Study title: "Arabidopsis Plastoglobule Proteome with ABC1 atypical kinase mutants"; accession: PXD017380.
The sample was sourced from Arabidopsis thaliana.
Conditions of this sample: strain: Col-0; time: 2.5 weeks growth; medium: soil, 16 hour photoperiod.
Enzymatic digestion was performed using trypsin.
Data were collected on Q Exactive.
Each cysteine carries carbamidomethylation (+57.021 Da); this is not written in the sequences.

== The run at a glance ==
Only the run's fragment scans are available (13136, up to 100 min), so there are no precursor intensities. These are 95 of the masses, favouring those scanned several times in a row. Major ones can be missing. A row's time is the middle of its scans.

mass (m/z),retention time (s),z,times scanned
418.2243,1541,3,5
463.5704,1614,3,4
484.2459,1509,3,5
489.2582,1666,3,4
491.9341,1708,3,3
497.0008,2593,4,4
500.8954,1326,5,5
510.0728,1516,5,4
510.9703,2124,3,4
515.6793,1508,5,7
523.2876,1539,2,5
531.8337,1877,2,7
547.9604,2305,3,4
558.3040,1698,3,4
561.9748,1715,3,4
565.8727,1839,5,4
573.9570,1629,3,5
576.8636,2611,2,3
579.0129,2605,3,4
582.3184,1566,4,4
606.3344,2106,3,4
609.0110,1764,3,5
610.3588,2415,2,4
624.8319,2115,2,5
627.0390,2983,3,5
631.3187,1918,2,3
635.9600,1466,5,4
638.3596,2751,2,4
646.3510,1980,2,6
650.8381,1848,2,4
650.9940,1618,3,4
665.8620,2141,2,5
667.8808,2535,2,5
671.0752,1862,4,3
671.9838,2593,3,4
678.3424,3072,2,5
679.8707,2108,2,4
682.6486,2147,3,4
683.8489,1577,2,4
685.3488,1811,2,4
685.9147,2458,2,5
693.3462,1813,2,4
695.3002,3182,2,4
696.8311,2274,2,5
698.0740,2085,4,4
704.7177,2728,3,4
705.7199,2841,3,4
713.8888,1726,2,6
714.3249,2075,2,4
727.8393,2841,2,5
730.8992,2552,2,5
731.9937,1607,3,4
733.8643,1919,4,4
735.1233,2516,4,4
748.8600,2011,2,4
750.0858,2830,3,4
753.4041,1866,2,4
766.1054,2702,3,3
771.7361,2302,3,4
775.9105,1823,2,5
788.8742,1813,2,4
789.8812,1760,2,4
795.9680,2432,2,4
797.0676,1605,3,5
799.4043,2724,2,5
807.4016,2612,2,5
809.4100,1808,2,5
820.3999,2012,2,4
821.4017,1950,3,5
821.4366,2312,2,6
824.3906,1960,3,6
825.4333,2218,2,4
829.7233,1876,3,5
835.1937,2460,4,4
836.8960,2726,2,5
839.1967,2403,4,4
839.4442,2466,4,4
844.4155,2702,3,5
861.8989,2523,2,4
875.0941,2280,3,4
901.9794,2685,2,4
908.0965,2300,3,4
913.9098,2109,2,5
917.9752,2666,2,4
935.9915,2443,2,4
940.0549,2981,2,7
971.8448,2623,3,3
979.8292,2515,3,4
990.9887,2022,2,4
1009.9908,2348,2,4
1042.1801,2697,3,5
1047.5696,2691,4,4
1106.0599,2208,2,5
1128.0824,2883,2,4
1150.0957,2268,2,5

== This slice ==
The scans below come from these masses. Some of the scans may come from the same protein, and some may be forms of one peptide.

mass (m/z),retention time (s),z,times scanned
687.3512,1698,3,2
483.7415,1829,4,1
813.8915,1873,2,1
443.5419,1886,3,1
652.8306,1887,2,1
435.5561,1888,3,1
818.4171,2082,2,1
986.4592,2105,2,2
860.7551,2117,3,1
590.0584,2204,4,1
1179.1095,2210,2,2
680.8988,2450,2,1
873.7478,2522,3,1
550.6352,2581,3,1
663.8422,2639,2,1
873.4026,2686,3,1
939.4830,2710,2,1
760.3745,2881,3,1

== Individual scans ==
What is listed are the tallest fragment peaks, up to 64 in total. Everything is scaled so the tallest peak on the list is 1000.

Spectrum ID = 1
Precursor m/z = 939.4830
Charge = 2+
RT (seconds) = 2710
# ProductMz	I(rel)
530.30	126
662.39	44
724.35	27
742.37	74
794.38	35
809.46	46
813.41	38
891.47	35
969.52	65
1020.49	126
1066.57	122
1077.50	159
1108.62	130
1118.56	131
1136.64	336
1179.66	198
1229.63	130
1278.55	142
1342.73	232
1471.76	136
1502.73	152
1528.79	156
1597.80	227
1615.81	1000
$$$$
Candidates, best first:
1) LPPKPLEFWAYEGSPF (0.85)
2) none of these (0.15)
Protein: Thioredoxin family protein (MED24.18, Q940I2)
Ions assigned: 662.39 = PPKPLE internal, 1108.62 = b(9), 1179.66 = b(10), 1342.73 = b(11), 1471.76 = b(12), 1528.79 = b(13), 1597.80 = b(14)-18, 1615.81 = b(14)

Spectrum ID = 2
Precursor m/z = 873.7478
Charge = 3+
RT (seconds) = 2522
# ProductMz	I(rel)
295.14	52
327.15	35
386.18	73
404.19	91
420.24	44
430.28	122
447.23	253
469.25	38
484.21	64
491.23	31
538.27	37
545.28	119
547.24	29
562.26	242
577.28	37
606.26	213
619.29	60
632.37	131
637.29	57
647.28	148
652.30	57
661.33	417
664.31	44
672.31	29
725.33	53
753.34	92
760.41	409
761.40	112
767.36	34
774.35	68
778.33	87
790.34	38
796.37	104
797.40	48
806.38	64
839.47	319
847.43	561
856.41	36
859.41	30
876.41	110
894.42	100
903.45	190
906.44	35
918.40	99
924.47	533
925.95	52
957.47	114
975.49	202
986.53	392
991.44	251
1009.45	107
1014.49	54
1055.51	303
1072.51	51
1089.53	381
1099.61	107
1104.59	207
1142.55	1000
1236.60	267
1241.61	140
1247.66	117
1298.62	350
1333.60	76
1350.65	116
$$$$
Candidates, best first:
1) QQFPYMVDPNTGVSMYESDGIIK (0.99)
Protein: Thioredoxin family protein (MED24.18, Q940I2)
Ions assigned: 386.18 = b(3)-18, 404.19 = b(3), 469.25 = PNTGV internal, 491.23 = PYMV internal, 606.26 = PYMVD internal, 632.37 = y(6), 647.28 = b(5)-17, 664.31 = b(5), 876.41 = b(7)-18, 894.42 = b(7), 924.47 = y(8), 991.44 = b(8)-18, 1009.45 = b(8), 1055.51 = y(9), 1142.55 = y(10), 1241.61 = y(11), 1298.62 = y(12)

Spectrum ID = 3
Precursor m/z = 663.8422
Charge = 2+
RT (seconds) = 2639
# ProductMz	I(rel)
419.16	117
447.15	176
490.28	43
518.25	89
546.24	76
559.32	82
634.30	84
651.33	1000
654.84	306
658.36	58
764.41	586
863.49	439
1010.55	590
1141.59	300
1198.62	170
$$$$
Candidates, best first:
1) QGMFVIPFMTR (0.99)
Protein: Photosystem II CP47 reaction center protein (psbB, P56777)
Ions assigned: 546.24 = b(5)-17, 634.30 = y(5)-17, 651.33 = y(5), 654.84 = p-18^2+, 764.41 = y(6), 863.49 = y(7), 1010.55 = y(8), 1141.59 = y(9), 1198.62 = y(10)

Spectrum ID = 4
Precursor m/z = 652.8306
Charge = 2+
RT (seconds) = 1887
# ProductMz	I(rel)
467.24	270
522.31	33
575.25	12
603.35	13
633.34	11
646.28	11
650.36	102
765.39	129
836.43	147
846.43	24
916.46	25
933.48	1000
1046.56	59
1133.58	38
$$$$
Candidates, best first:
1) EEIPADQYALR (0.99)
Protein: Thioredoxin family protein (MED24.18, Q940I2)
Ions assigned: 467.24 = y(8)^2+, 522.31 = y(4), 575.25 = PADQY internal, 633.34 = y(5)-17, 646.28 = PADQYA internal, 650.36 = y(5), 765.39 = y(6), 836.43 = y(7), 916.46 = y(8)-17, 933.48 = y(8), 1046.56 = y(9)

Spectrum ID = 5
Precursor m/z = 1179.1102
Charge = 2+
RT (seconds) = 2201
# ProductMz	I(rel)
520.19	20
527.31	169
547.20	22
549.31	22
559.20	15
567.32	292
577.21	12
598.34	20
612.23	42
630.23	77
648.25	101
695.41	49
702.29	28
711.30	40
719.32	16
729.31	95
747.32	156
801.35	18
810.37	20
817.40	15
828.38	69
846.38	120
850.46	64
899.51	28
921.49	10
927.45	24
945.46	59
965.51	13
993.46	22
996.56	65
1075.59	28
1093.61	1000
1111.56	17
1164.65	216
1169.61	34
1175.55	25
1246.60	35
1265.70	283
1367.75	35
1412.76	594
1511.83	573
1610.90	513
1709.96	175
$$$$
Candidates, best first:
1) TSDDTGAVVVFTAPPGFKPPEPK (0.99)
Protein: Thioredoxin family protein (MED24.18, Q940I2)
Ions assigned: 520.19 = b(5), 559.20 = b(6)-18, 567.32 = y(5), 577.21 = b(6), 648.25 = b(7), 695.41 = y(6), 719.32 = a(8), 729.31 = b(8)-18, 747.32 = b(8), 828.38 = b(9)-18, 846.38 = b(9), 899.51 = y(8), 927.45 = b(10)-18, 945.46 = b(10), 996.56 = y(9), 1075.59 = y(10)-18, 1093.61 = y(10), 1164.65 = y(11), 1175.55 = b(12)-18, 1246.60 = b(13)-18, 1265.70 = y(12), 1412.76 = y(13), 1511.83 = y(14), 1610.90 = y(15), 1709.96 = y(16)

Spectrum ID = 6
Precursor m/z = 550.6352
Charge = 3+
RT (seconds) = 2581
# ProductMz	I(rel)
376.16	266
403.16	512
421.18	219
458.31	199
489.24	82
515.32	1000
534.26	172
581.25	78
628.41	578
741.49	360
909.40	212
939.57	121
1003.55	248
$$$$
Candidates, best first:
1) EYQIIDM[Oxidation]LIGPTLK (0.90)
Protein: Small ribosomal subunit protein uS5x (RPS2C, P49688)
Ions assigned: 403.16 = b(3)-18, 421.18 = b(3), 458.31 = y(4), 515.32 = y(5), 534.26 = b(4), 628.41 = y(6), 741.49 = y(7), 909.40 = b(7), 1003.55 = y(9)

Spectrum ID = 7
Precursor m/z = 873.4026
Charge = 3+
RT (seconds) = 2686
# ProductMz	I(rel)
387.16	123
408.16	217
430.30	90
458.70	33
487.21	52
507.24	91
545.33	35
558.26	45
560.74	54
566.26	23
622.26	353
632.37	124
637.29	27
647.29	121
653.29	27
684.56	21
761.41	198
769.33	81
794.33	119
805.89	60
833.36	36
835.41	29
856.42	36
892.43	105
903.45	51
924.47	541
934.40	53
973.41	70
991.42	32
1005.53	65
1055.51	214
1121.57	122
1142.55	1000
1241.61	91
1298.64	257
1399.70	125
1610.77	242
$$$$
Relative to scan 2, the neutral mass is about 1.04 Da lighter. Recurring here: scan 2's y(6), y(8), y(9), y(10), y(11) and y(12).
Candidates, best first:
1) [Gln->pyro-Glu]-QQFPYM[Oxidation]VDPNTGVSMYESDGIIK (0.99)
Protein: Thioredoxin family protein (MED24.18, Q940I2)
Ions assigned: 430.30 = y(4), 545.33 = y(5), 622.26 = PYM[Oxidation]VD internal, 632.37 = y(6), 647.29 = b(5), 761.41 = y(7), 794.33 = b(6), 805.89 = y(15)^2+, 924.47 = y(8), 1055.51 = y(9), 1142.55 = y(10), 1241.61 = y(11), 1298.64 = y(12), 1399.70 = y(13), 1610.77 = y(15)

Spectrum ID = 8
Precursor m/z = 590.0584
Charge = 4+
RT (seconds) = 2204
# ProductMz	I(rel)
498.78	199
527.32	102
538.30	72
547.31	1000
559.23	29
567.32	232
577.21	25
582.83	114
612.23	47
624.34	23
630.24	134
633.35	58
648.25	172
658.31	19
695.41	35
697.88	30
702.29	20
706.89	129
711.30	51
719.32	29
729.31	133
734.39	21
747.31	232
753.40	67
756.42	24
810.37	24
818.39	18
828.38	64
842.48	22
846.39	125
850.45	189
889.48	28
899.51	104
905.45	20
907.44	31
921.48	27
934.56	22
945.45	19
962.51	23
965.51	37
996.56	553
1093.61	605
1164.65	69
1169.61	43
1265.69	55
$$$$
The same neutral mass as scan 5, at another charge and at about the same time. The peaks in common include that scan's b(10), y(5), y(6), y(8), y(9), y(10), y(11) and y(12).
Candidates, best first:
1) TSDDTGAVVVFTAPPGFKPPEPK (0.99)
Protein: Thioredoxin family protein (MED24.18, Q940I2)
Ions assigned: 498.78 = y(9)^2+, 538.30 = y(10)-18^2+, 547.31 = y(10)^2+, 567.32 = y(5), 577.21 = b(6), 582.83 = y(11)^2+, 624.34 = y(12)-18^2+, 630.24 = b(7)-18, 633.35 = y(12)^2+, 648.25 = b(7), 695.41 = y(6), 697.88 = y(13)-18^2+, 706.89 = y(13)^2+, 729.31 = b(8)-18, 756.42 = y(14)^2+, 818.39 = a(9), 828.38 = b(9)-18, 842.48 = y(7), 846.39 = b(9), 899.51 = y(8), 945.45 = b(10), 996.56 = y(9), 1093.61 = y(10), 1164.65 = y(11), 1265.69 = y(12)

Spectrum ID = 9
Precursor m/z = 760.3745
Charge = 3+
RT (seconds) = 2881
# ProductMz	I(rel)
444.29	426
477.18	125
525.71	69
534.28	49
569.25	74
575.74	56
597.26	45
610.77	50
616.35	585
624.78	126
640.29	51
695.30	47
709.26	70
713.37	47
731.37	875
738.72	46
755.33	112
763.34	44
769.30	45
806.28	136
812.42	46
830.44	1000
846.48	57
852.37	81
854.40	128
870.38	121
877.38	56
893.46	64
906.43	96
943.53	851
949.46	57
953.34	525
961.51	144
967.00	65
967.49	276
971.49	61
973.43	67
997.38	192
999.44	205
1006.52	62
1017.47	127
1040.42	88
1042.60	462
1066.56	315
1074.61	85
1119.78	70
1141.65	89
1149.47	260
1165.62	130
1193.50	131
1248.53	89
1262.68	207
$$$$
Candidates, best first:
1) M[Oxidation]PTFFETFPVVLVDGDGIVR + an aluminium ion in place of three protons (+23.958 Da) (site open) (0.80)
2) MP[Oxidation]TFFETFPVVLVDGDGIVR with an aluminium ion in place of three protons (+23.958 Da) (unlocalised) (0.10)
Protein: Photosystem II CP47 reaction center protein (psbB, P56777)
Ions assigned, taking the likeliest candidate: 444.29 = y(4), 616.35 = y(6), 640.29 = b(5), 755.33 = y(7), 852.37 = b(7)-18, 854.40 = y(8), 870.38 = b(7), 949.46 = y(9)-18, 967.49 = y(9), 999.44 = b(8)-18, 1017.47 = b(8), 1066.56 = y(10), 1165.62 = y(11), 1262.68 = y(12)

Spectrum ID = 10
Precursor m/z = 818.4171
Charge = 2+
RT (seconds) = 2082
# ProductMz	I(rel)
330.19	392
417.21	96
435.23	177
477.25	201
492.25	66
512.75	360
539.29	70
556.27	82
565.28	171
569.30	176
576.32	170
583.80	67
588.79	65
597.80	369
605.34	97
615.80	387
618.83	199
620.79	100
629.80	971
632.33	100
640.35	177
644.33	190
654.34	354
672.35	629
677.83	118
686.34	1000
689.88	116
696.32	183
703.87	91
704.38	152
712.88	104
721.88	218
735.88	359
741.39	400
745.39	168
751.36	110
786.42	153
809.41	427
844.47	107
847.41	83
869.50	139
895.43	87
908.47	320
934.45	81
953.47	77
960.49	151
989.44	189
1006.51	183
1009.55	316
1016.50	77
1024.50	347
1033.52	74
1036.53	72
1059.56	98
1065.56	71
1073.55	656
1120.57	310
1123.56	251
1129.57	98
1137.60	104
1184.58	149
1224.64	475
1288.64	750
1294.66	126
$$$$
Candidates, best first:
1) FSLSQGM[Oxidation]KPHELVF (0.99)
Protein: Large ribosomal subunit protein eL6z (RPL6A, Q9FZ76)
Ions assigned: 417.21 = b(4)-18, 435.23 = b(4), 477.25 = PHEL internal, 492.25 = KPHE internal, 556.27 = b(10)-18^2+, 565.28 = b(10)^2+, 576.32 = PHELV internal, 620.79 = b(11)-18^2+, 629.80 = b(11)^2+, 644.33 = y(5), 677.83 = b(12)-17^2+, 686.34 = b(12)^2+, 735.88 = b(13)^2+, 741.39 = y(6), 786.42 = p-64^2+, 809.41 = p-18^2+, 869.50 = y(7), 895.43 = b(8), 1009.55 = y(9)-64, 1065.56 = b(10)-64, 1073.55 = y(9), 1129.57 = b(10), 1184.58 = y(10)-17, 1224.64 = y(11)-64, 1288.64 = y(11)

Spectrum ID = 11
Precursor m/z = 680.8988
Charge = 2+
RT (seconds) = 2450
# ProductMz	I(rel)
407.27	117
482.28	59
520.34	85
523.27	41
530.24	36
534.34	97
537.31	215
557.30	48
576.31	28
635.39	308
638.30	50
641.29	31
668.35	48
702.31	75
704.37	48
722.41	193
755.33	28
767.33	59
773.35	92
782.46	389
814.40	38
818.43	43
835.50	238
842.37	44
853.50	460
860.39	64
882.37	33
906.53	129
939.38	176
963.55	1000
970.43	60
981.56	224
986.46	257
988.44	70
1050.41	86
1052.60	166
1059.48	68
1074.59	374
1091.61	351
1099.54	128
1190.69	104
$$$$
Candidates, best first:
1) VAVQGALSDIFLK (0.99)
Protein: hypothetical protein (AT9943_LOCUS8543, A0A7G2EFJ8)
Ions assigned: 407.27 = y(3), 482.28 = y(9)^2+, 520.34 = y(4), 537.31 = y(10)-18^2+, 722.41 = y(6), 835.50 = y(7), 906.53 = y(8), 963.55 = y(9), 1074.59 = y(10)-17, 1091.61 = y(10), 1190.69 = y(11)

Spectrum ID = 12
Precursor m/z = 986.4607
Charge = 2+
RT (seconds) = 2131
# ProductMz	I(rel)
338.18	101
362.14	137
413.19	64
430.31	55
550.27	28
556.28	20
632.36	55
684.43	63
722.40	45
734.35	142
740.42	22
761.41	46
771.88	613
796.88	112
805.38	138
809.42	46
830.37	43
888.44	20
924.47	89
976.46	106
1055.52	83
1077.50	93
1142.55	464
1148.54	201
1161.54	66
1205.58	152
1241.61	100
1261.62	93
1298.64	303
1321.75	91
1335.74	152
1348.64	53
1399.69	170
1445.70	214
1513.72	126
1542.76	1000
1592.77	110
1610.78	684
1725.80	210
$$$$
Relative to scan 7, the neutral mass is about 646.28 Da lighter. Recurring here: that scan's y(7), y(8), y(9), y(10), y(11), y(12), y(13) and y(15).
Candidates, best first:
1) M[Oxidation]VDPNTGVSMYESDGIIK (0.99)
Protein: Thioredoxin family protein (MED24.18, Q940I2)
Ions assigned: 362.14 = b(3), 430.31 = y(4), 556.28 = PNTGVS internal, 632.36 = y(6), 761.41 = y(7), 796.88 = y(15)-18^2+, 830.37 = b(8), 924.47 = y(8), 1055.52 = y(9), 1142.55 = y(10), 1241.61 = y(11), 1298.64 = y(12), 1399.69 = y(13), 1513.72 = y(14), 1592.77 = y(15)-18, 1610.78 = y(15), 1725.80 = y(16)

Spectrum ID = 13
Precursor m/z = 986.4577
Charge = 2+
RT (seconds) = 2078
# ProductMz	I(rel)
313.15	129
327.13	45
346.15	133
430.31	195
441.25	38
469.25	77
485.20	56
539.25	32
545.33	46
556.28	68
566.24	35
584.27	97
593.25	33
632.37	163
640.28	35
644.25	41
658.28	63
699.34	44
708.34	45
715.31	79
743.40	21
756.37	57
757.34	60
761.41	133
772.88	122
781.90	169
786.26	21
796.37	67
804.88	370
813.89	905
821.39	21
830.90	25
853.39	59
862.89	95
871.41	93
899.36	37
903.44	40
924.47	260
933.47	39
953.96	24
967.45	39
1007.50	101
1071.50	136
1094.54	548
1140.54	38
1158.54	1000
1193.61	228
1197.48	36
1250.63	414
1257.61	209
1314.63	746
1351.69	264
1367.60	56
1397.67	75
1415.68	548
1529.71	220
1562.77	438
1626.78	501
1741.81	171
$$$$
The same precursor as scan 12. A modification may sit on another residue here, which would move the fragments between the two sites. The peaks in common include scan 12's y(6), y(7) and y(8).
Candidates, best first:
1) MVDPNTGVSM[Oxidation]YESDGIIK (0.99)
Protein: Thioredoxin family protein (MED24.18, Q940I2)
Ions assigned: 346.15 = b(3), 545.33 = y(5), 556.28 = PNTGVS internal, 632.37 = y(6), 640.28 = b(6)-18, 699.34 = y(13)-18^2+, 708.34 = y(13)^2+, 715.31 = b(7), 743.40 = y(7)-18, 756.37 = y(14)-18^2+, 761.41 = y(7), 781.90 = y(15)-64^2+, 796.37 = b(8)-18, 813.89 = y(15)^2+, 862.89 = y(16)-17^2+, 871.41 = y(16)^2+, 924.47 = y(8), 1007.50 = y(9)-64, 1071.50 = y(9), 1094.54 = y(10)-64, 1140.54 = y(10)-18, 1158.54 = y(10), 1193.61 = y(11)-64, 1250.63 = y(12)-64, 1257.61 = y(11), 1314.63 = y(12), 1351.69 = y(13)-64, 1397.67 = y(13)-18, 1415.68 = y(13), 1529.71 = y(14), 1562.77 = y(15)-64, 1626.78 = y(15), 1741.81 = y(16)

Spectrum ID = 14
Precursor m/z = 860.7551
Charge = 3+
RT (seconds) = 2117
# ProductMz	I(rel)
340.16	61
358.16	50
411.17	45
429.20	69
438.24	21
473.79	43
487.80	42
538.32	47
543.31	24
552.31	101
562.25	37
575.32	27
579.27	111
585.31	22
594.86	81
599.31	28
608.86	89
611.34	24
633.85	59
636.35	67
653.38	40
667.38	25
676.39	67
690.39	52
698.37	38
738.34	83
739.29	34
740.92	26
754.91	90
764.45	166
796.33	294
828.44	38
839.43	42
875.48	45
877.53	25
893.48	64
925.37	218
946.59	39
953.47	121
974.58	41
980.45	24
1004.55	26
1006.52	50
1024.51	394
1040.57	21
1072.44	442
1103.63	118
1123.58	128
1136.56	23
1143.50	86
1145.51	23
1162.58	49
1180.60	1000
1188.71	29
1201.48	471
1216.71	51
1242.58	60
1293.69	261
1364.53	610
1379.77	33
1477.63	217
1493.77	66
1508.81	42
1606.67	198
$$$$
Candidates, best first:
1) VGPRPEKPIEIYEFEGCPFCR (0.99)
Protein: Thioredoxin family protein (MED24.18, Q940I2)
Ions assigned: 487.80 = b(9)^2+, 543.31 = b(10)-18^2+, 552.31 = b(10)^2+, 562.25 = y(4)-17, 579.27 = y(4), 608.86 = b(11)^2+, 636.35 = b(6), 690.39 = b(12)^2+, 754.91 = b(13)^2+, 764.45 = b(7), 796.33 = y(6), 828.44 = b(14)^2+, 925.37 = y(7), 946.59 = a(9), 974.58 = b(9), 1072.44 = y(8), 1103.63 = b(10), 1188.71 = a(11), 1201.48 = y(9), 1216.71 = b(11), 1379.77 = b(12), 1477.63 = y(11), 1508.81 = b(13), 1606.67 = y(12)

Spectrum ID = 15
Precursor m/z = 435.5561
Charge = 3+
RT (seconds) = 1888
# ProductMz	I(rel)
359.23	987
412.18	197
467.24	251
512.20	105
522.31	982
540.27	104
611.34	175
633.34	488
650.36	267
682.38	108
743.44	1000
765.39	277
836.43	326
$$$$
The same neutral mass as scan 4, at another charge and at about the same time. Recurring here: scan 4's y(4), y(5), y(6), y(7) and y(8)^2+.
Candidates, best first:
1) EEIPADQYALR (0.99)
Protein: Thioredoxin family protein (MED24.18, Q940I2)
Ions assigned: 467.24 = y(8)^2+, 522.31 = y(4), 540.27 = b(5), 633.34 = y(5)-17, 650.36 = y(5), 765.39 = y(6), 836.43 = y(7)

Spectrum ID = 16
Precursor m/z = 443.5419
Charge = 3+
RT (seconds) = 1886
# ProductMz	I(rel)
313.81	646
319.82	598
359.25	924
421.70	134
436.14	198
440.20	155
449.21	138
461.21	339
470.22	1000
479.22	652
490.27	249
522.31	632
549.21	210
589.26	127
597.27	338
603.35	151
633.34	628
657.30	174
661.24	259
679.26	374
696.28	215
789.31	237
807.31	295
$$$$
Candidates, best first:
1) EEIPADQYALR + an aluminium ion in place of three protons (+23.958 Da) (site open) (0.40)
2) none of these (0.60)
Protein: Thioredoxin family protein (MED24.18, Q940I2), if the peptide is right
Ions assigned: 319.82 = y(8)^3+, 421.70 = y(7)-18^2+, 436.14 = PAD[Cation:Al]Q internal, 470.22 = y(8)-18^2+, 479.22 = y(8)^2+, 522.31 = y(4), 633.34 = y(5)-17, 661.24 = b(6)-18, 679.26 = b(6), 789.31 = b(7)-18, 807.31 = b(7)

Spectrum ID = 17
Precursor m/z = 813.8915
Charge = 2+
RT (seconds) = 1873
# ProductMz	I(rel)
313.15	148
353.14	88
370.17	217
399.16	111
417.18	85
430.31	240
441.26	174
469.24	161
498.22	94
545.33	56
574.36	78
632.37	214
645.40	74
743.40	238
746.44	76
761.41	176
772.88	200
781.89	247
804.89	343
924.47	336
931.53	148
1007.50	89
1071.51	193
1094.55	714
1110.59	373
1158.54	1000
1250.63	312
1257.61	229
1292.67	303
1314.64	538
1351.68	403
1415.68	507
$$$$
Against scan 13, the neutral mass is about 345.13 Da lighter. Recurring here: scan 13's y(6), y(7), y(8), y(9), y(10), y(11), y(12) and y(13). Moved by the same mass: that scan's b(7) to 370.17 (b(4) here).
Candidates, best first:
1) PNTGVSM[Oxidation]YESDGIIK (0.99)
Protein: Thioredoxin family protein (MED24.18, Q940I2)
Ions assigned: 313.15 = b(3), 353.14 = b(4)-17, 370.17 = b(4), 430.31 = y(4), 469.24 = b(5), 545.33 = y(5), 632.37 = y(6), 743.40 = y(7)-18, 761.41 = y(7), 781.89 = p-64^2+, 804.89 = p-18^2+, 924.47 = y(8), 1007.50 = y(9)-64, 1071.51 = y(9), 1094.55 = y(10)-64, 1158.54 = y(10), 1250.63 = y(12)-64, 1257.61 = y(11), 1314.64 = y(12), 1351.68 = y(13)-64, 1415.68 = y(13)

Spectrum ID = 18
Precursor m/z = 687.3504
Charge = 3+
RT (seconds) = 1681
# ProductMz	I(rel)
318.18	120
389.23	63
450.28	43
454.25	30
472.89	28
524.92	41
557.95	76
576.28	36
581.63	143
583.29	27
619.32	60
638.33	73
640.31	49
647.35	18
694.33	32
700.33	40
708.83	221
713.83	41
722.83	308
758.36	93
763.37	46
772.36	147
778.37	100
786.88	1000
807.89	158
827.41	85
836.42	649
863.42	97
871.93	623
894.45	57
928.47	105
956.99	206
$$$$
Candidates, best first:
1) FGLAVGVHNEEGRDEFRK (0.99)
Protein: Nitrilase 1 (NIT1, P32961)
Ions assigned: 318.18 = b(3), 450.28 = y(3), 454.25 = y(7)^2+, 581.63 = y(15)^3+, 583.29 = y(9)^2+, 619.32 = y(16)^3+, 638.33 = y(17)^3+, 640.31 = y(10)^2+, 700.33 = y(11)-17^2+, 708.83 = y(11)^2+, 758.36 = y(12)^2+, 778.37 = y(13)-17^2+, 786.88 = y(13)^2+, 827.41 = y(14)-18^2+, 836.42 = y(14)^2+, 863.42 = y(15)-17^2+, 871.93 = y(15)^2+, 928.47 = y(16)^2+, 956.99 = y(17)^2+

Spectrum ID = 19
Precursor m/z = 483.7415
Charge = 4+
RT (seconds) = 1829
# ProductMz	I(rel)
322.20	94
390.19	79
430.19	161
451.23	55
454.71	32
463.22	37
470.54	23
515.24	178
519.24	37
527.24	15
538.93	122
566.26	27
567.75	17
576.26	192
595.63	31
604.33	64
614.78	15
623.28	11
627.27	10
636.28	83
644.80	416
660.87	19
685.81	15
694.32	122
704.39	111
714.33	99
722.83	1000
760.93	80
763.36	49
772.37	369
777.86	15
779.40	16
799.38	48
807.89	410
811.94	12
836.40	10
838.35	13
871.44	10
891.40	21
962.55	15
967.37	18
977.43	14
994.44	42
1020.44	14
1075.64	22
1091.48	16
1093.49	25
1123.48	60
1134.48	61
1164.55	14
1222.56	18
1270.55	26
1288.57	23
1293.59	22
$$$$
Against scan 18, the neutral mass is about 128.09 Da lighter. Moved by the same mass, divided by the ion's charge: that scan's y(7)^2+ to 390.19 (y(6)^2+ here), y(9)^2+ to 519.24 (y(8)^2+ here), y(10)^2+ to 576.26 (y(9)^2+ here), y(11)^2+ to 644.80 (y(10)^2+ here), y(12)^2+ to 694.32 (y(11)^2+ here).
Candidates, best first:
1) FGLAVGVHNEEGRDEFR (0.99)
Protein: Nitrilase 1 (NIT1, P32961) (or a close relative)
Ions assigned: 390.19 = y(6)^2+, 430.19 = y(10)^3+, 451.23 = y(3), 454.71 = y(7)^2+, 463.22 = y(11)^3+, 515.24 = y(13)^3+, 519.24 = y(8)^2+, 538.93 = y(14)^3+, 566.26 = y(4), 567.75 = y(9)-17^2+, 576.26 = y(9)^2+, 595.63 = y(16)^3+, 636.28 = y(10)-17^2+, 644.80 = y(10)^2+, 685.81 = y(11)-17^2+, 694.32 = y(11)^2+, 714.33 = y(12)-17^2+, 722.83 = y(12)^2+, 763.36 = y(13)-18^2+, 772.37 = y(13)^2+, 799.38 = y(14)-17^2+, 807.89 = y(14)^2+, 891.40 = y(7)-17, 1020.44 = y(8)-17, 1134.48 = y(9)-17, 1270.55 = y(10)-18, 1288.57 = y(10)

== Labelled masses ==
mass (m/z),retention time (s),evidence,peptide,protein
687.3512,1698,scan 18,FGLAVGVHNEEGRDEFRK,NIT1
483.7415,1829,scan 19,FGLAVGVHNEEGRDEFR,NIT1 (or a close relative)
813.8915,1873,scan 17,PNTGVSM[Oxidation]YESDGIIK,MED24.18
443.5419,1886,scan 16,"EEIPADQYALR, carrying an aluminium ion in place of three protons (+23.958 Da) at an undetermined site (only a guess)","MED24.18, if the peptide is right"
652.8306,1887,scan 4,EEIPADQYALR,MED24.18
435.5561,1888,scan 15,EEIPADQYALR,MED24.18
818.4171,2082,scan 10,FSLSQGM[Oxidation]KPHELVF,RPL6A
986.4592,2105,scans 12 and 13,MVDPNTGVSM[Oxidation]YESDGIIK,MED24.18
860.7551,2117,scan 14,VGPRPEKPIEIYEFEGCPFCR,MED24.18
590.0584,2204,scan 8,TSDDTGAVVVFTAPPGFKPPEPK,MED24.18
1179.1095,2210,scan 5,TSDDTGAVVVFTAPPGFKPPEPK,MED24.18
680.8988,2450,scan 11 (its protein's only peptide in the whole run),VAVQGALSDIFLK,hypothetical protein (A0A7G2EFJ8) (rests on one peptide)
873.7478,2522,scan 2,QQFPYMVDPNTGVSMYESDGIIK,MED24.18
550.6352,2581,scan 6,EYQIIDM[Oxidation]LIGPTLK,RPS2C
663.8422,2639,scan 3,QGMFVIPFMTR,psbB
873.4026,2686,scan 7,[Gln->pyro-Glu]-QQFPYM[Oxidation]VDPNTGVSMYESDGIIK,MED24.18
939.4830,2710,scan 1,LPPKPLEFWAYEGSPF,MED24.18
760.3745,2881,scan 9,M[Oxidation]PTFFETFPVVLVDGDGIVR + an aluminium ion in place of three protons (+23.958 Da) (site open) (site uncertain),psbB

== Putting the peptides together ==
- Scans 1, 2, 4, 5, 7, 8, 12, 13, 14, 15 and 17: 7 peptides of Thioredoxin family protein (MED24.18, Q940I2). These scans cover residues 51-73, 113-123, 135-155, 191-213 and 257-272 of its 339 residues. Scan 16 may belong here too.
- Scans 3 and 9: 2 peptides of Photosystem II CP47 reaction center protein (psbB, P56777). These scans cover residues 58-68 and 359-378 of its 508 residues.
- Scans 18 and 19: 2 peptides of Nitrilase 1 (NIT1, P32961). These scans cover residues 77-94 of its 346 residues. 1 of the peptides could also come from a close relative.